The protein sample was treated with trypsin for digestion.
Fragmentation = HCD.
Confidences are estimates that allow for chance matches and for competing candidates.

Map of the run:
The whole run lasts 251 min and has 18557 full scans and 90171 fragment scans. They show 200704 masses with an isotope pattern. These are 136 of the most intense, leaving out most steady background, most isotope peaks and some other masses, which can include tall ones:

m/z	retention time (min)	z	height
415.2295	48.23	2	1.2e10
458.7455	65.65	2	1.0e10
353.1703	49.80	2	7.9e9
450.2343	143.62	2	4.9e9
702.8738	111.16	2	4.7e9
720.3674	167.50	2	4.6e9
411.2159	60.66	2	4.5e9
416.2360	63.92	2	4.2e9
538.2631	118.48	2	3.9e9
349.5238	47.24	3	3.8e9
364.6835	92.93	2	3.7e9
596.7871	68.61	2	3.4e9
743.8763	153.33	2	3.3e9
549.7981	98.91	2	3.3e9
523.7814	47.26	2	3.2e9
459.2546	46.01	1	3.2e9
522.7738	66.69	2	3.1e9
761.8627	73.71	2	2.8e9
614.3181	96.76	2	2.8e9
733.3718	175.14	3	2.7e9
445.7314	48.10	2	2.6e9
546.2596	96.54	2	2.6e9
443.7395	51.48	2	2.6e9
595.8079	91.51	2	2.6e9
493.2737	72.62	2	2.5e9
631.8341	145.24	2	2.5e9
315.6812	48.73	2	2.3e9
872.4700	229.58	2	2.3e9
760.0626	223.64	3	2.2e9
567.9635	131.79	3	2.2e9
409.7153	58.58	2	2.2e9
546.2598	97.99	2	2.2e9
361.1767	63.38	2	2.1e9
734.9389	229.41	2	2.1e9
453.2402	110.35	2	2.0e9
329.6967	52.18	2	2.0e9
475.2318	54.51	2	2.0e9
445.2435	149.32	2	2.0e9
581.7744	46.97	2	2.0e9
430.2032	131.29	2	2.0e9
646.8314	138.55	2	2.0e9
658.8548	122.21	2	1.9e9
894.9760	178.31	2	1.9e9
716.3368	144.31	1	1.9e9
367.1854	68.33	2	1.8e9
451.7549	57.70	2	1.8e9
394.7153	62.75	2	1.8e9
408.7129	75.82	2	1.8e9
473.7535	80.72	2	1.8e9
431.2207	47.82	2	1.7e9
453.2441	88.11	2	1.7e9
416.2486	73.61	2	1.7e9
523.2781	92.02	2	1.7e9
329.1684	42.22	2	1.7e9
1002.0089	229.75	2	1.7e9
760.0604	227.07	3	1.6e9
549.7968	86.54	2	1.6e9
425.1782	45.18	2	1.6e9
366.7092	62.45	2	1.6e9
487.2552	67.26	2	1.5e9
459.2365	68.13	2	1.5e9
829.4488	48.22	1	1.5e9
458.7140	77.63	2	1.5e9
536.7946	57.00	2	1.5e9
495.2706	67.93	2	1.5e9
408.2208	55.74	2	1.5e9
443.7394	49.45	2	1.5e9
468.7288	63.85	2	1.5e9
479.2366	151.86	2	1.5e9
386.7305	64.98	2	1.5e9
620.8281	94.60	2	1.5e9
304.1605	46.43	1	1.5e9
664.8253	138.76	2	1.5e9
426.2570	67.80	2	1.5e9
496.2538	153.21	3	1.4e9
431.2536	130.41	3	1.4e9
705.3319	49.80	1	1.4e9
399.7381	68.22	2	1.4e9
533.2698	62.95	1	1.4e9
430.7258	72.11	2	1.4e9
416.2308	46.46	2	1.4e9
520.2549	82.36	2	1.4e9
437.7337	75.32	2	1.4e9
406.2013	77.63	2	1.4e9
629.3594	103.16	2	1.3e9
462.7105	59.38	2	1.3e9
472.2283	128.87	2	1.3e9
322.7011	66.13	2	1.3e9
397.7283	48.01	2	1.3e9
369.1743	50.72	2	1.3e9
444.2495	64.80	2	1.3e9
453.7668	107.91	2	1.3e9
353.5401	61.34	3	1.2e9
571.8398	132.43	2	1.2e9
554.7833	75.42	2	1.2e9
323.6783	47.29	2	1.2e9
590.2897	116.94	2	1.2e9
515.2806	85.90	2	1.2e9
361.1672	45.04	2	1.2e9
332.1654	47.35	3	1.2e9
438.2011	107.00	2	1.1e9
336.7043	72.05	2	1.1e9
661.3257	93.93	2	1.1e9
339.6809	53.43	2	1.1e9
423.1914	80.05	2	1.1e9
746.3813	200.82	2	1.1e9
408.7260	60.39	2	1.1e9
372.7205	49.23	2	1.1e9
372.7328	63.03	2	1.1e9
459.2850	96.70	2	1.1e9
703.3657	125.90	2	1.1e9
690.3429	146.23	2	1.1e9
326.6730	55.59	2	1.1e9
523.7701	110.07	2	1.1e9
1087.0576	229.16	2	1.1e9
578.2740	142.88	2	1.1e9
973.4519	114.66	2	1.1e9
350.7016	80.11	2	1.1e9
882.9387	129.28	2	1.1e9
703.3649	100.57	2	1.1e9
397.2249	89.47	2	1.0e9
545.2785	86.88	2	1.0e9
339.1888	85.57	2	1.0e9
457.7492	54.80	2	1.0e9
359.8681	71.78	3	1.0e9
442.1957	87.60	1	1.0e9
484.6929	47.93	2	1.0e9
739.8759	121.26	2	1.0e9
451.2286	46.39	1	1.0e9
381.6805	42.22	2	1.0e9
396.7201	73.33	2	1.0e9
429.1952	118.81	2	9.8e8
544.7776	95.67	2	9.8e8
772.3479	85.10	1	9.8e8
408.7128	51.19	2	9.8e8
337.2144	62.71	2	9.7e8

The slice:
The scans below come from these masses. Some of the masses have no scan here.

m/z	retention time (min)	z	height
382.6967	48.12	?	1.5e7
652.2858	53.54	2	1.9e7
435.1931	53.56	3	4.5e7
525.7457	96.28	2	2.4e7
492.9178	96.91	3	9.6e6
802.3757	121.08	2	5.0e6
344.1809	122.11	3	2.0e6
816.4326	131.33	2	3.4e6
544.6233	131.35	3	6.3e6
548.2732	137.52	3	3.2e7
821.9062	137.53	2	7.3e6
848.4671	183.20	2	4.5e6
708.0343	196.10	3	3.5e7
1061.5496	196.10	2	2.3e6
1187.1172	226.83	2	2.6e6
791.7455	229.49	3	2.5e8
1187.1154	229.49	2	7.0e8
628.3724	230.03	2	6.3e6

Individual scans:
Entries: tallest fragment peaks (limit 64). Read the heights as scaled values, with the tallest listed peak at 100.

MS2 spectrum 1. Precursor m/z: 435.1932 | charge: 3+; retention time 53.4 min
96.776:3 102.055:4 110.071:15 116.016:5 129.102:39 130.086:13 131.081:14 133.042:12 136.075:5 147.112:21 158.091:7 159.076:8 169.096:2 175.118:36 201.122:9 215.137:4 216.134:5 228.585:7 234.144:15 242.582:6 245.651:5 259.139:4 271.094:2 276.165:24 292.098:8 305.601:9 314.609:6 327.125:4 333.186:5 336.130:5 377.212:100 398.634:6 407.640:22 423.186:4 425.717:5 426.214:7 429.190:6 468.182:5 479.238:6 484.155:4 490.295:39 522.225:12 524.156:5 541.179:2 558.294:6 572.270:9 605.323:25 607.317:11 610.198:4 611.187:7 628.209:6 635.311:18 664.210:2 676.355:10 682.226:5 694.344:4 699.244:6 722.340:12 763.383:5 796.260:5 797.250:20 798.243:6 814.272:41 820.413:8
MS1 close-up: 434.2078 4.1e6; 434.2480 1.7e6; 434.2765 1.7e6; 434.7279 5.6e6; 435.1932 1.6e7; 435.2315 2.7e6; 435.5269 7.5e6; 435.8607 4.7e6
Best candidate: C[+57.0215]GEHGSADITTR - 0.99
Matched peaks: 175.12 [y1+], 276.17 [y2+], 377.21 [y3+], 490.30 [y4+], 245.65 [y4++], 605.32 [y5+], 676.36 [y6+], 763.38 [y7+], 820.41 [y8+], 479.24 [y9++], 572.27 [y11++], 484.16 [b4+], 242.58 [b4++], 541.18 [b5+], 271.09 [b5++], 628.21 [b6+], 314.61 [b6++], 699.24 [b7+], 814.27 [b8+], 407.64 [b8++], 158.09 [y1-NH3+], 259.14 [y2-NH3+], 610.20 [b6-H2O+], 305.60 [b6-H2O++], 796.26 [b8-H2O+], 398.63 [b8-H2O++], 133.04 [a1+], 429.19 [precursor-H2O+++], 131.08 [int SA-CO], 159.08 [int SA], 215.14 [int IT], 102.06 [immonium E], 110.07 [immonium H]

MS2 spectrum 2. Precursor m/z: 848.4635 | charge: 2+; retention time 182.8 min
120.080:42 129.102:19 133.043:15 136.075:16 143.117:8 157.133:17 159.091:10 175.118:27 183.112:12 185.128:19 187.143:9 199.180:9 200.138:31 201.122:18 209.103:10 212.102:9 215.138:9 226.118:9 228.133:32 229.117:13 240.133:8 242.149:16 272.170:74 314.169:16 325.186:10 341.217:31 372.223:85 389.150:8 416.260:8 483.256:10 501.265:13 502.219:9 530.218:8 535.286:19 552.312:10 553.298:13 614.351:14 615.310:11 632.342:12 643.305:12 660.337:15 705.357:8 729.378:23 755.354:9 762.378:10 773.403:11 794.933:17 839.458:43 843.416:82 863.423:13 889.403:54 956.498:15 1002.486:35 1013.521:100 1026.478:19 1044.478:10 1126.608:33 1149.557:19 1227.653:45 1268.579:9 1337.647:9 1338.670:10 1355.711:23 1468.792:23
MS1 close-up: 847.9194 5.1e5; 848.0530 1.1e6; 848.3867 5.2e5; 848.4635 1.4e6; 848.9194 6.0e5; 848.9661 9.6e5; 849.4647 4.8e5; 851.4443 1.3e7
Best candidate: QVLQTIGLPLEEAER - 0.98
Matched peaks: 175.12 [y1+], 843.42 [y7+], 956.50 [y8+], 1013.52 [y9+], 1126.61 [y10+], 1227.65 [y11+], 1355.71 [y12+], 1468.79 [y13+], 228.13 [b2+], 341.22 [b3+], 552.31 [b5-H2O+], 553.30 [b5-NH3+], 200.14 [a2+], 839.46 [precursor-H2O++]

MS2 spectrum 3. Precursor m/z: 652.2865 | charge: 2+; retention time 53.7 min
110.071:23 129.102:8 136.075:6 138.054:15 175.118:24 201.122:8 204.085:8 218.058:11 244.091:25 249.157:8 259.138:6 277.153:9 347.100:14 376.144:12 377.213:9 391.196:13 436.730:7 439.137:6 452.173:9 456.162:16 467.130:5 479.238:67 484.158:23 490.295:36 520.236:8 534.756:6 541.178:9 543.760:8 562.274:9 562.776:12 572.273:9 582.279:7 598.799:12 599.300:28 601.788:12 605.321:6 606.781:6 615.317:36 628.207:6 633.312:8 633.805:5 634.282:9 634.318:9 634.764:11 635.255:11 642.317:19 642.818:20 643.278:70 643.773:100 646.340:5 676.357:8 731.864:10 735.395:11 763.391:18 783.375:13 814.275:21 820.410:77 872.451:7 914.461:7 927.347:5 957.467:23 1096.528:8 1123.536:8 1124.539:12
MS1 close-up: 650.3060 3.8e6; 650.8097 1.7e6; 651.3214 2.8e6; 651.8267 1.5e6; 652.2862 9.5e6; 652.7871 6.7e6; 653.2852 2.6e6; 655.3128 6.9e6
Same neutral mass as scan 1, at another charge and at about the same time. The peaks in common include that scan's y3+, y4+, y5+, y6+, y7+, y8+, y9++ and y11++.
Best candidate: C[+57.0215]GEHGSADITTR - 0.99
Matched peaks: 175.12 [y1+], 377.21 [y3+], 490.30 [y4+], 605.32 [y5+], 676.36 [y6+], 763.39 [y7+], 820.41 [y8+], 957.47 [y9+], 479.24 [y9++], 543.76 [y10++], 572.27 [y11++], 218.06 [b2+], 347.10 [b3+], 484.16 [b4+], 541.18 [b5+], 628.21 [b6+], 814.28 [b8+], 259.14 [y2-NH3+], 534.76 [y10-H2O++], 456.16 [a4+], 643.28 [precursor-H2O++], 643.77 [precursor-NH3++], 110.07 [immonium H]

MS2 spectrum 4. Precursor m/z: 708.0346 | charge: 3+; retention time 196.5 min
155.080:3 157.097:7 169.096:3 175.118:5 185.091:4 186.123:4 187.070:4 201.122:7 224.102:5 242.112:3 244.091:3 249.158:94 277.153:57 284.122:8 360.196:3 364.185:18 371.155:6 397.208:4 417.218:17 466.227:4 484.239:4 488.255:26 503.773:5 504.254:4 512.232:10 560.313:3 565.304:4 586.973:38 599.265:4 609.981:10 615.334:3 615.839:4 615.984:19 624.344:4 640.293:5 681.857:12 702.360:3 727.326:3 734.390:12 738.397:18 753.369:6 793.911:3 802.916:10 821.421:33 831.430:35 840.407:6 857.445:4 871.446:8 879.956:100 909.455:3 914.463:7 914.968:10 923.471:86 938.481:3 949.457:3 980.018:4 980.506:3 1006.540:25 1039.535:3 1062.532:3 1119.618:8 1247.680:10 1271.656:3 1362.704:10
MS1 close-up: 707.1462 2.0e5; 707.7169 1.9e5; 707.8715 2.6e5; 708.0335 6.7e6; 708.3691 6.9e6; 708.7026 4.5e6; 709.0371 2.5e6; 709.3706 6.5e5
Best candidate: YLSPGELDQIK[+57.0215]SFVAGGQR - 0.90
Matched peaks: 175.12 [y1+], 360.20 [y3+], 417.22 [y4+], 488.26 [y5+], 734.39 [y7+], 821.42 [y8+], 1006.54 [y9+], 503.77 [y9++], 1119.62 [y10+], 560.31 [y10++], 1247.68 [y11+], 624.34 [y11++], 1362.70 [y12+], 681.86 [y12++], 738.40 [y13++], 802.92 [y14++], 831.43 [y15++], 879.96 [y16++], 586.97 [y16+++], 923.47 [y17++], 615.98 [y17+++], 980.02 [y18++], 277.15 [b2+], 364.19 [b3+], 615.33 [y11-H2O++], 793.91 [y14-H2O++], 871.45 [y16-NH3++], 914.46 [y17-H2O++], 249.16 [a2+], 702.36 [precursor-NH3+++], 155.08 [int PG], 157.10 [int SP-CO], 185.09 [int SP], 187.07 [int GE], 201.12 [int LS], 224.10 [int SPG-H2O], 242.11 [int SPG], 244.09 [int DQ], 284.12 [int PGE], 371.16 [int SPGE], 397.21 [int PGEL], 512.23 [int PGELD], 640.29 [int PGELDQ], 615.84 [y11-H2O++ isotope], 914.97 [y17-H2O++ isotope]

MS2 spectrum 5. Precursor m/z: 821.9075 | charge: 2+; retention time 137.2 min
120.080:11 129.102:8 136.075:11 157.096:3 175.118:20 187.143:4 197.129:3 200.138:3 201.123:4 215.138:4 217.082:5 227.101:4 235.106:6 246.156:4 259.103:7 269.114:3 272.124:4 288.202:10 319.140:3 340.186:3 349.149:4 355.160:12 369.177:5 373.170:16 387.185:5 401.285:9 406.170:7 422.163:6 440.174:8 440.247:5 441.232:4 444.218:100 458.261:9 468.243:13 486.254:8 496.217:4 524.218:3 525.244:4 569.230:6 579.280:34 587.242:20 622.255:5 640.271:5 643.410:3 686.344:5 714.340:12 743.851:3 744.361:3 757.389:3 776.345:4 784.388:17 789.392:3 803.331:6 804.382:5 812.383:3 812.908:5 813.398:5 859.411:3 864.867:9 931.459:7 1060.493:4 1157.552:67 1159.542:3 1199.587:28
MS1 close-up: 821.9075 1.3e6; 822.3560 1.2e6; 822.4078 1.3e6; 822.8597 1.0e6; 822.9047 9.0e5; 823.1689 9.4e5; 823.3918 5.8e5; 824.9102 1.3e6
Best candidate: GVDTLPEFPKDPGDR - 0.99
Matched peaks: 175.12 [y1+], 444.22 [y4+], 784.39 [y7+], 931.46 [y8+], 1060.49 [y9+], 1157.55 [y10+], 579.28 [y10++], 686.34 [y12++], 743.85 [y13++], 157.10 [b2+], 272.12 [b3+], 373.17 [b4+], 486.25 [b5+], 859.41 [b8+], 1199.59 [b11+], 355.16 [b4-H2O+], 468.24 [b5-H2O+], 129.10 [a2+], 458.26 [a5+], 187.14 [int TL-CO], 197.13 [int TL-H2O], 215.14 [int TL], 217.08 [int DT], 227.10 [int PE], 340.19 [int LPE], 441.23 [int TLPE], 714.34 [int PEFPKD], 120.08 [immonium F]

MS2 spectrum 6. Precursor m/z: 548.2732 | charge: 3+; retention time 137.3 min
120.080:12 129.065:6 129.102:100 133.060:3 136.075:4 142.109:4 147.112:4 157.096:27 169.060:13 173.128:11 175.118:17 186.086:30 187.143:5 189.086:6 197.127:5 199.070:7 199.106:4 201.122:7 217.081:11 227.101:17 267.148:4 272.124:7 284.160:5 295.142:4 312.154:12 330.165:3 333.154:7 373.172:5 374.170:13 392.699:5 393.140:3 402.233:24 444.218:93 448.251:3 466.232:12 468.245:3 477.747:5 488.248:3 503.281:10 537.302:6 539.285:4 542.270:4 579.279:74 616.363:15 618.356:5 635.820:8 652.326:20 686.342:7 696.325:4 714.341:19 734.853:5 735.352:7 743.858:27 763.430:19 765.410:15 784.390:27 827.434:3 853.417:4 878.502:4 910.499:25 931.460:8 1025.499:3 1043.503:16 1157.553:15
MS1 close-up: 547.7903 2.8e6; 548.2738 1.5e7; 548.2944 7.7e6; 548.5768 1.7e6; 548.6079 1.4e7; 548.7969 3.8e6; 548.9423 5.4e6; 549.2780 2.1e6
Same neutral mass as scan 5, at another charge and at about the same time. Shared peaks include that scan's y1+, y4+, y7+, y8+, y10+, y10++, y12++ and y13++.
Best candidate: GVDTLPEFPKDPGDR - 0.99
Matched peaks: 175.12 [y1+], 444.22 [y4+], 784.39 [y7+], 392.70 [y7++], 931.46 [y8+], 466.23 [y8++], 1157.55 [y10+], 579.28 [y10++], 635.82 [y11++], 686.34 [y12++], 743.86 [y13++], 157.10 [b2+], 272.12 [b3+], 373.17 [b4+], 734.85 [b14++], 468.25 [b5-H2O+], 129.10 [a2+], 542.27 [precursor-H2O+++], 189.09 [int DT-CO], 199.07 [int DT-H2O], 199.11 [int PE-CO], 217.08 [int DT], 227.10 [int PE], 312.15 [int DTL-H2O], 330.17 [int DTL], 374.17 [int PEF], 488.25 [int FPKD], 714.34 [int PEFPKD], 120.08 [immonium F], 735.35 [b14++ isotope]

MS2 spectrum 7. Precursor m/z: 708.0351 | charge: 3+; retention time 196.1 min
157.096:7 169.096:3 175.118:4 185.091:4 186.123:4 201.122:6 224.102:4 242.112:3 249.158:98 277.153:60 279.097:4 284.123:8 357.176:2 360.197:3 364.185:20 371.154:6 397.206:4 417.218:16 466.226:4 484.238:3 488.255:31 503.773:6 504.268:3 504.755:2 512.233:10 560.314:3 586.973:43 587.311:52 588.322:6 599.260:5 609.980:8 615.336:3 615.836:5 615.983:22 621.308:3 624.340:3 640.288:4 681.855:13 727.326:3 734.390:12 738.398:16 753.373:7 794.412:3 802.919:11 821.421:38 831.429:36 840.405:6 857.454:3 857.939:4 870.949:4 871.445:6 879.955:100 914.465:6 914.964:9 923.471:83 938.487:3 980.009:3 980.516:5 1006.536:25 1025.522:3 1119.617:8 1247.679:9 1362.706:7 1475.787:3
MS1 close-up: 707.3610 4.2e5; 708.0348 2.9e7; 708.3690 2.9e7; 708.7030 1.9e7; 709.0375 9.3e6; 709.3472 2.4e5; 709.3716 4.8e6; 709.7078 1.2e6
The same precursor as scan 4 and at about the same time. Shared peaks include that scan's y13++, y14++, y15++, y16++, y16+++, y17++, y17+++ and y18++.
Best candidate: YLSPGELDQIK[+57.0215]SFVAGGQR - 0.90
Matched peaks: 175.12 [y1+], 360.20 [y3+], 417.22 [y4+], 488.26 [y5+], 734.39 [y7+], 821.42 [y8+], 1006.54 [y9+], 503.77 [y9++], 1119.62 [y10+], 560.31 [y10++], 1247.68 [y11+], 624.34 [y11++], 1362.71 [y12+], 681.86 [y12++], 1475.79 [y13+], 738.40 [y13++], 802.92 [y14++], 831.43 [y15++], 879.96 [y16++], 586.97 [y16+++], 923.47 [y17++], 615.98 [y17+++], 980.01 [y18++], 277.15 [b2+], 364.19 [b3+], 615.34 [y11-H2O++], 794.41 [y14-NH3++], 870.95 [y16-H2O++], 871.45 [y16-NH3++], 914.47 [y17-H2O++], 914.96 [y17-NH3++], 249.16 [a2+], 157.10 [int SP-CO], 185.09 [int SP], 201.12 [int LS], 224.10 [int SPG-H2O], 242.11 [int SPG], 284.12 [int PGE], 357.18 [int LDQ], 371.15 [int SPGE], 397.21 [int PGEL], 512.23 [int PGELD], 640.29 [int PGELDQ], 587.31 [y16+++ isotope], 615.84 [y11-H2O++ isotope], 980.52 [y18++ isotope]

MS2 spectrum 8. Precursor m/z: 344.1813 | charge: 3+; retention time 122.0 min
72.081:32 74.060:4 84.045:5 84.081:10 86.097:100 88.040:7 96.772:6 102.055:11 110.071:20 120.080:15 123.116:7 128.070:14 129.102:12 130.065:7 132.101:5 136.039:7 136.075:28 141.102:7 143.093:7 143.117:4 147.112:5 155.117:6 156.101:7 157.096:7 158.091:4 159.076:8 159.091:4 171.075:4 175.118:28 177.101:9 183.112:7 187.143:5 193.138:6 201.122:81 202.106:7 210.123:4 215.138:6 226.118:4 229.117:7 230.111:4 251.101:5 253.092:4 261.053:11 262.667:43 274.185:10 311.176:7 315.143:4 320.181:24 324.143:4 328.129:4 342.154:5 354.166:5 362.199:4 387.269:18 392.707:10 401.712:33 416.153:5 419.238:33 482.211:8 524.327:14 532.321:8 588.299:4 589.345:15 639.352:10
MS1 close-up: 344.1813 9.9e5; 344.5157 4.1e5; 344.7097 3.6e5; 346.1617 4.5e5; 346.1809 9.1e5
Best candidate: DIYDHLVR - 0.99
Matched peaks: 175.12 [y1+], 274.19 [y2+], 387.27 [y3+], 524.33 [y4+], 262.67 [y4++], 639.35 [y5+], 320.18 [y5++], 401.71 [y6++], 229.12 [b2+], 158.09 [y1-NH3+], 311.18 [y5-H2O++], 392.71 [y6-H2O++], 88.04 [a1+], 201.12 [a2+], 253.09 [int DH], 416.15 [int YDH], 72.08 [immonium V], 86.10 [immonium L/I], 110.07 [immonium H], 136.08 [immonium Y]

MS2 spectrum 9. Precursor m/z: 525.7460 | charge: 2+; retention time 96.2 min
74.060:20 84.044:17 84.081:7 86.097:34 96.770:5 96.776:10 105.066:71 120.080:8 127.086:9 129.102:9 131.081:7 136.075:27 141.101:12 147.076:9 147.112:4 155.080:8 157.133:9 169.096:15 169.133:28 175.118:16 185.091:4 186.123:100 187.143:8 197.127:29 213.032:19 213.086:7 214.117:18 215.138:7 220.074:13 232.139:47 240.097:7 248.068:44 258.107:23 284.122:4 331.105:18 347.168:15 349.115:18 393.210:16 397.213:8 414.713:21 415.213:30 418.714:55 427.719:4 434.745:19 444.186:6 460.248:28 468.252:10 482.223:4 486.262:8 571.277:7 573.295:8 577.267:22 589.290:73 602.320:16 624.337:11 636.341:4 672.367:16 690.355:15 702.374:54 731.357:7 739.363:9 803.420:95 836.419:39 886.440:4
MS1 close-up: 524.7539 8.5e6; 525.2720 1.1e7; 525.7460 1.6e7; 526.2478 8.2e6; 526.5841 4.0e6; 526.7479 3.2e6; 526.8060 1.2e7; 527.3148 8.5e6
Best candidate: SC[+57.0215]TIEIDGR - 0.99
Matched peaks: 175.12 [y1+], 232.14 [y2+], 347.17 [y3+], 460.25 [y4+], 589.29 [y5+], 702.37 [y6+], 803.42 [y7+], 482.22 [y8++], 248.07 [b2+], 349.12 [b3+], 571.28 [y5-H2O+], 393.21 [y7-H2O++], 331.11 [b3-H2O+], 444.19 [b4-H2O+], 220.07 [a2+], 74.06 [immonium T], 84.04 [immonium E-H2O], 86.10 [immonium L/I]

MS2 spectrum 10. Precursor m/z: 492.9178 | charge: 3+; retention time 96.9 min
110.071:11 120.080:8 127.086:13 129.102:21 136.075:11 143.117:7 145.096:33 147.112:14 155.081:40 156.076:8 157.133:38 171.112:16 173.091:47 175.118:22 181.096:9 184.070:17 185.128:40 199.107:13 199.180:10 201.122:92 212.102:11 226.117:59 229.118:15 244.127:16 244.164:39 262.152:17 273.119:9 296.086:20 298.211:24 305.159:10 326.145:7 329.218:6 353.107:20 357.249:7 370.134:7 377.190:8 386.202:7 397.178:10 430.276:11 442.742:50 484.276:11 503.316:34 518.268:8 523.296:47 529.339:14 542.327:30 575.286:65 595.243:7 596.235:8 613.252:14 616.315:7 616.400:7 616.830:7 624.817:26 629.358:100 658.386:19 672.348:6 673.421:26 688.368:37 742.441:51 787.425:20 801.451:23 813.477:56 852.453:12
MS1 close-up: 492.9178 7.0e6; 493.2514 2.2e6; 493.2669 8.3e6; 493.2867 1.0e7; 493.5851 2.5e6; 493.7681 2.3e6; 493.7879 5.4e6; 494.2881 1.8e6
Best candidate: DLPNNASEIPAAHK - 0.90
Matched peaks: 147.11 [y1+], 523.30 [y5+], 262.15 [y5++], 852.45 [y8+], 624.82 [y12++], 229.12 [b2+], 129.10 [y1-H2O+], 672.35 [y13-H2O++], 201.12 [a2+], 110.07 [immonium H]

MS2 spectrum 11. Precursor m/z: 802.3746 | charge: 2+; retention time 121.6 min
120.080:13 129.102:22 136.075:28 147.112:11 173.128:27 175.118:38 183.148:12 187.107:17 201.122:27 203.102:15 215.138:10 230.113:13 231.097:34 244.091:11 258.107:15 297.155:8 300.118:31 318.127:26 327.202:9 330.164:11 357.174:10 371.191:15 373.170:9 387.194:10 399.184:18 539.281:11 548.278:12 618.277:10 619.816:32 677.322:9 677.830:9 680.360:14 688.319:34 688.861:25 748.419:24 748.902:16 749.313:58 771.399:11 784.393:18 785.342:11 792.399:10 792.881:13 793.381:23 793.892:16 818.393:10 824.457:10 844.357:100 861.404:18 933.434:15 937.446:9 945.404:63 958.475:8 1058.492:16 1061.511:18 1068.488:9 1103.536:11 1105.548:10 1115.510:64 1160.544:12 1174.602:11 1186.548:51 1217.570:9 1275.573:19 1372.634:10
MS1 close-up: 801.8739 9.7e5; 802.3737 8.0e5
Best candidate: SLQDGGLDTVEANER - 0.99
Matched peaks: 175.12 [y1+], 618.28 [y5+], 818.39 [y7+], 1103.54 [y10+], 1160.54 [y11+], 1275.57 [y12+], 201.12 [b2+], 1115.51 [b11+], 1186.55 [b12+], 173.13 [a2+], 793.38 [precursor-H2O++], 330.16 [int LDT], 357.17 [int LQD]

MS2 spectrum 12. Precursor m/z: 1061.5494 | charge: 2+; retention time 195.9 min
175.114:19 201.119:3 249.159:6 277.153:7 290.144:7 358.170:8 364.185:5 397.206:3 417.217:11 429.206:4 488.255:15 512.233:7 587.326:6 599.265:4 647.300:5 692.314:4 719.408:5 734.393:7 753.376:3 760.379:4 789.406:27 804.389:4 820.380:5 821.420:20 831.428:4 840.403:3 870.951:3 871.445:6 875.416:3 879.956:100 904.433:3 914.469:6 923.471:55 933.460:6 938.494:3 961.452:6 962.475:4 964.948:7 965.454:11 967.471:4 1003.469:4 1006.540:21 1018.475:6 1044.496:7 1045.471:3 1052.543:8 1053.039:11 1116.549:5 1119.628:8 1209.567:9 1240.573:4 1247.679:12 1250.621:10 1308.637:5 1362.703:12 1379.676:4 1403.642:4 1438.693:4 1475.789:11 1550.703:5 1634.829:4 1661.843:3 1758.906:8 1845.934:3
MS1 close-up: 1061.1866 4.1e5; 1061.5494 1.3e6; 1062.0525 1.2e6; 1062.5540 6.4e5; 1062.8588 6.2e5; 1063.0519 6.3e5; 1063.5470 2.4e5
Same neutral mass as scan 7, in a different charge state and at about the same time. The peaks in common include scan 7's y9+, y10+, y11+, y12+, y13+, y15++, y16++ and y17++.
Best candidate: YLSPGELDQIK[+57.0215]SFVAGGQR - 0.90
Matched peaks: 417.22 [y4+], 488.26 [y5+], 587.33 [y6+], 734.39 [y7+], 821.42 [y8+], 1006.54 [y9+], 1119.63 [y10+], 1247.68 [y11+], 1362.70 [y12+], 1475.79 [y13+], 1661.84 [y15+], 831.43 [y15++], 1758.91 [y16+], 879.96 [y16++], 1845.93 [y17+], 923.47 [y17++], 277.15 [b2+], 364.19 [b3+], 647.30 [b6+], 760.38 [b7+], 875.42 [b8+], 1003.47 [b9+], 1116.55 [b10+], 1634.83 [b14+], 804.39 [y8-NH3+], 870.95 [y16-H2O++], 871.45 [y16-NH3++], 914.47 [y17-H2O++], 249.16 [a2+], 1052.54 [precursor-H2O++], 1053.04 [precursor-NH3++], 397.21 [int PGEL], 512.23 [int PGELD]

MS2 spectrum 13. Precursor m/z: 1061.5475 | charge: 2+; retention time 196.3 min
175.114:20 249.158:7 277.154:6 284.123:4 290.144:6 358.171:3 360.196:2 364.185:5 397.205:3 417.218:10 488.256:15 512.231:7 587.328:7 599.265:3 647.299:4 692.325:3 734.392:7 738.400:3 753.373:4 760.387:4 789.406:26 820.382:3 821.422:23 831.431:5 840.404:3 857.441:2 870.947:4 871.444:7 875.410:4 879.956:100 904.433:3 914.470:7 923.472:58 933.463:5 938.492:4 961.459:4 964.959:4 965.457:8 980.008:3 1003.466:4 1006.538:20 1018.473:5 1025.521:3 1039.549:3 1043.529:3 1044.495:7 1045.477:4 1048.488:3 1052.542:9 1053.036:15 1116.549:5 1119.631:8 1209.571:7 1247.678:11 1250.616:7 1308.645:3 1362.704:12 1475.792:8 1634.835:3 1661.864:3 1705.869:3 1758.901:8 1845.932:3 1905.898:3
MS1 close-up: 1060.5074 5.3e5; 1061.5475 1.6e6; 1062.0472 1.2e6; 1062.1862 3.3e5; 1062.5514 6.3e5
Same neutral mass as scan 4, at another charge and at about the same time. The peaks in common include that scan's y10+, y11+, y12+, y13++, y15++, y16++, y17++ and y18++.
Best candidate: YLSPGELDQIK[+57.0215]SFVAGGQR - 0.90
Matched peaks: 360.20 [y3+], 417.22 [y4+], 488.26 [y5+], 587.33 [y6+], 734.39 [y7+], 821.42 [y8+], 1006.54 [y9+], 1119.63 [y10+], 1247.68 [y11+], 1362.70 [y12+], 1475.79 [y13+], 738.40 [y13++], 1661.86 [y15+], 831.43 [y15++], 1758.90 [y16+], 879.96 [y16++], 1845.93 [y17+], 923.47 [y17++], 980.01 [y18++], 277.15 [b2+], 364.19 [b3+], 647.30 [b6+], 760.39 [b7+], 875.41 [b8+], 1003.47 [b9+], 1116.55 [b10+], 1634.84 [b14+], 1705.87 [b15+], 870.95 [y16-H2O++], 871.44 [y16-NH3++], 914.47 [y17-H2O++], 249.16 [a2+], 1052.54 [precursor-H2O++], 1053.04 [precursor-NH3++], 284.12 [int PGE], 397.21 [int PGEL], 512.23 [int PGELD]

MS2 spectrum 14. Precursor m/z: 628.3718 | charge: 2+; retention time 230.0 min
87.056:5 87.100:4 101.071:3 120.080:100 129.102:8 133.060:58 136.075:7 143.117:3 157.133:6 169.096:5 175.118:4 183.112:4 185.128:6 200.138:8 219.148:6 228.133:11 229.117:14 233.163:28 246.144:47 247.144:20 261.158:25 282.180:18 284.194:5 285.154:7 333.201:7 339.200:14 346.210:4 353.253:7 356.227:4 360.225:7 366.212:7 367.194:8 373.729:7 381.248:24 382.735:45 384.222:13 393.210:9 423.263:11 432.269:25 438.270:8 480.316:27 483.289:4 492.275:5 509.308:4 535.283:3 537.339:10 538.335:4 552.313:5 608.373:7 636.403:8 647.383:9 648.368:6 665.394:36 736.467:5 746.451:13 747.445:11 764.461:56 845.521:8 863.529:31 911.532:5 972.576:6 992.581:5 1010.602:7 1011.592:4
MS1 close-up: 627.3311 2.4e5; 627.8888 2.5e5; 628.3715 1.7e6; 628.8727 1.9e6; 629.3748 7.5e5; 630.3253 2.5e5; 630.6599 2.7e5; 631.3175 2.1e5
Best candidate: QVGVPALVVFLN - 0.99
Matched peaks: 133.06 [y1+], 246.14 [y2+], 393.21 [y3+], 492.28 [y4+], 228.13 [b2+], 285.15 [b3+], 384.22 [b4+], 552.31 [b6+], 665.39 [b7+], 764.46 [b8+], 863.53 [b9+], 1010.60 [b10+], 229.12 [y2-NH3+], 1011.59 [y10-NH3+], 366.21 [b4-H2O+], 367.19 [b4-NH3+], 535.28 [b6-NH3+], 647.38 [b7-H2O+], 648.37 [b7-NH3+], 746.45 [b8-H2O+], 845.52 [b9-H2O+], 992.58 [b10-H2O+], 101.07 [a1+], 200.14 [a2+], 356.23 [a4+], 736.47 [a8+], 157.13 [int AL-CO], 169.10 [int PA], 185.13 [int AL], 219.15 [int VF-CO], 233.16 [int FL-CO], 247.14 [int VF], 261.16 [int FL], 282.18 [int PAL], 284.19 [int ALV], 346.21 [int VVF], 360.23 [int VFL], 381.25 [int VPAL], 480.32 [int PALVV], 87.06 [immonium N], 120.08 [immonium F]

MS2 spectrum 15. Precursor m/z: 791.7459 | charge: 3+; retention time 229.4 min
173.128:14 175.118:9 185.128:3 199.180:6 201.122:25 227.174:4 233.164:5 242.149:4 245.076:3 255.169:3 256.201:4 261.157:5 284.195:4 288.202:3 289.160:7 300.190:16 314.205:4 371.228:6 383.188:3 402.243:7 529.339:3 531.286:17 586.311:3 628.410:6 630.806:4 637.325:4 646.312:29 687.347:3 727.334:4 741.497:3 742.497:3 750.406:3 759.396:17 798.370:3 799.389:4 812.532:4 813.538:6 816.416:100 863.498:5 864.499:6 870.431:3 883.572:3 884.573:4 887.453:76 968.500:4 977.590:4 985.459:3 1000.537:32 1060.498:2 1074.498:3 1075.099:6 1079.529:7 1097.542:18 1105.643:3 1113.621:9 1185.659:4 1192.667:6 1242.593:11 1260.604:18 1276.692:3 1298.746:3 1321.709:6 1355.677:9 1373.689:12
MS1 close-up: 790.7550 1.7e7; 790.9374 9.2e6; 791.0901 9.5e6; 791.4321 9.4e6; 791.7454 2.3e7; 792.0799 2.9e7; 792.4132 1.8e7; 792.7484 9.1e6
Best candidate: SLVAGGTGPLDEYLIAGLDEINR - 0.99
Matched peaks: 175.12 [y1+], 289.16 [y2+], 402.24 [y3+], 531.29 [y4+], 646.31 [y5+], 759.40 [y6+], 816.42 [y7+], 887.45 [y8+], 1000.54 [y9+], 1113.62 [y10+], 1276.69 [y11+], 201.12 [b2+], 300.19 [b3+], 371.23 [b4+], 586.31 [b7+], 968.50 [b11+], 1097.54 [b12+], 1260.60 [b13+], 1373.69 [b14+], 799.39 [y7-NH3+], 870.43 [y8-NH3+], 1079.53 [b12-H2O+], 1242.59 [b13-H2O+], 1355.68 [b14-H2O+], 173.13 [a2+], 185.13 [int IA], 199.18 [int LI-CO], 227.17 [int LI], 242.15 [int IAG], 245.08 [int DE], 284.20 [int LVA], 383.19 [int GPLD]

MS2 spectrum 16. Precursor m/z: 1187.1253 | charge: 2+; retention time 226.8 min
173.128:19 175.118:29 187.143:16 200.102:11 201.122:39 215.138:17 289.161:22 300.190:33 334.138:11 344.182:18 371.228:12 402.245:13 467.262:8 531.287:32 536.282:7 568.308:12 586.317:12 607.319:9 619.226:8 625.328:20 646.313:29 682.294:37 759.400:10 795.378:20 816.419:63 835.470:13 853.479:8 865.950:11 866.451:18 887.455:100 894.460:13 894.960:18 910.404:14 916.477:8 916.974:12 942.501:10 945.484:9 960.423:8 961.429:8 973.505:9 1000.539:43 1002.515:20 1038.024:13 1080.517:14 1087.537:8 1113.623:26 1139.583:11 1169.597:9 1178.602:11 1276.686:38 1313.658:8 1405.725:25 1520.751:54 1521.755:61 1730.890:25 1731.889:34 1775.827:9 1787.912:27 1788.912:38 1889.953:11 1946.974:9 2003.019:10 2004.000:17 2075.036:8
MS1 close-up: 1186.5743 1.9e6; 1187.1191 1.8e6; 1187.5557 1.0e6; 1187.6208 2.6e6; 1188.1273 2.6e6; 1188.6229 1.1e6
Same neutral mass as scan 15, at another charge, but 3 min earlier. Recurring here: that scan's y4+, y5+, y6+, y7+, y8+, y9+, y10+ and y11+.
Best candidate: SLVAGGTGPLDEYLIAGLDEINR - 0.90
Matched peaks: 175.12 [y1+], 289.16 [y2+], 402.25 [y3+], 531.29 [y4+], 646.31 [y5+], 759.40 [y6+], 816.42 [y7+], 887.46 [y8+], 1000.54 [y9+], 1113.62 [y10+], 1276.69 [y11+], 1405.73 [y12+], 1520.75 [y13+], 1730.89 [y15+], 865.95 [y15++], 1787.91 [y16+], 894.46 [y16++], 2003.02 [y19+], 201.12 [b2+], 300.19 [b3+], 371.23 [b4+], 586.32 [b7+], 853.48 [b10+], 467.26 [b6-H2O+], 568.31 [b7-H2O+], 625.33 [b8-H2O+], 835.47 [b10-H2O+], 173.13 [a2+], 1178.60 [precursor-NH3++], 866.45 [y15++ isotope], 894.96 [y16++ isotope], 1521.76 [y13+ isotope], 1731.89 [y15+ isotope], 1788.91 [y16+ isotope]

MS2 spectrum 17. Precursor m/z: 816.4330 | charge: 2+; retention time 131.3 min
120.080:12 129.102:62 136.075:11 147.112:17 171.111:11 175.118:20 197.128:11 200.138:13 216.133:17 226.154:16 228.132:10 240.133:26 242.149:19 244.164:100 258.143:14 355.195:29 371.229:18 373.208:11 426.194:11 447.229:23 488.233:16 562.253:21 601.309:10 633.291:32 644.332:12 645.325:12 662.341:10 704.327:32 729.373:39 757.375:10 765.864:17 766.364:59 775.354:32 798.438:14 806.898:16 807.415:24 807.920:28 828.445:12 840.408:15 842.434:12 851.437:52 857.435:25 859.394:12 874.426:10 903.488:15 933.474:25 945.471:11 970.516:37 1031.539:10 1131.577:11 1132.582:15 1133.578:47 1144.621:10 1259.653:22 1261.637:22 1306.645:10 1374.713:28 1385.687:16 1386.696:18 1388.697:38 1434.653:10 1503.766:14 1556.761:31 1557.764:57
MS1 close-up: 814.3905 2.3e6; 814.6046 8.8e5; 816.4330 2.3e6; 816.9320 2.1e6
Best candidate: KELQYLQGAIDEPK - 0.99
Matched peaks: 147.11 [y1+], 244.16 [y2+], 373.21 [y3+], 488.23 [y4+], 601.31 [y5+], 729.37 [y7+], 857.44 [y8+], 970.52 [y9+], 1133.58 [y10+], 1261.64 [y11+], 1374.71 [y12+], 1503.77 [y13+], 258.14 [b2+], 371.23 [b3+], 662.34 [b5+], 903.49 [b7+], 1031.54 [b9+], 1144.62 [b10+], 1259.65 [b11+], 1388.70 [b12+], 129.10 [y1-H2O+], 226.15 [y2-H2O+], 355.20 [y3-H2O+], 840.41 [y8-NH3+], 240.13 [b2-H2O+], 644.33 [b5-H2O+], 645.33 [b5-NH3+], 807.42 [precursor-H2O++], 807.92 [precursor-NH3++], 242.15 [int LQ], 136.08 [immonium Y]

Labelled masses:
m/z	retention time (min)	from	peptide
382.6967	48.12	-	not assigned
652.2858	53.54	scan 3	C[+57.0215]GEHGSADITTR
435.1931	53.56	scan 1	C[+57.0215]GEHGSADITTR
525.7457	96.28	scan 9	SC[+57.0215]TIEIDGR
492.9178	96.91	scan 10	DLPNNASEIPAAHK
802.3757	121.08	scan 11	SLQDGGLDTVEANER
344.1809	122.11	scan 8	DIYDHLVR
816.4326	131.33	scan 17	KELQYLQGAIDEPK
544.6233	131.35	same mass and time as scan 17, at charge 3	KELQYLQGAIDEPK
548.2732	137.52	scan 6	GVDTLPEFPKDPGDR
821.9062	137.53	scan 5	GVDTLPEFPKDPGDR
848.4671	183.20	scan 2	QVLQTIGLPLEEAER
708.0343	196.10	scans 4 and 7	YLSPGELDQIK[+57.0215]SFVAGGQR
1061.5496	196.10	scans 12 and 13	YLSPGELDQIK[+57.0215]SFVAGGQR
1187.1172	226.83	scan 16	SLVAGGTGPLDEYLIAGLDEINR
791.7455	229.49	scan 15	SLVAGGTGPLDEYLIAGLDEINR
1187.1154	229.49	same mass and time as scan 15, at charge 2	SLVAGGTGPLDEYLIAGLDEINR
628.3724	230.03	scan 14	QVGVPALVVFLN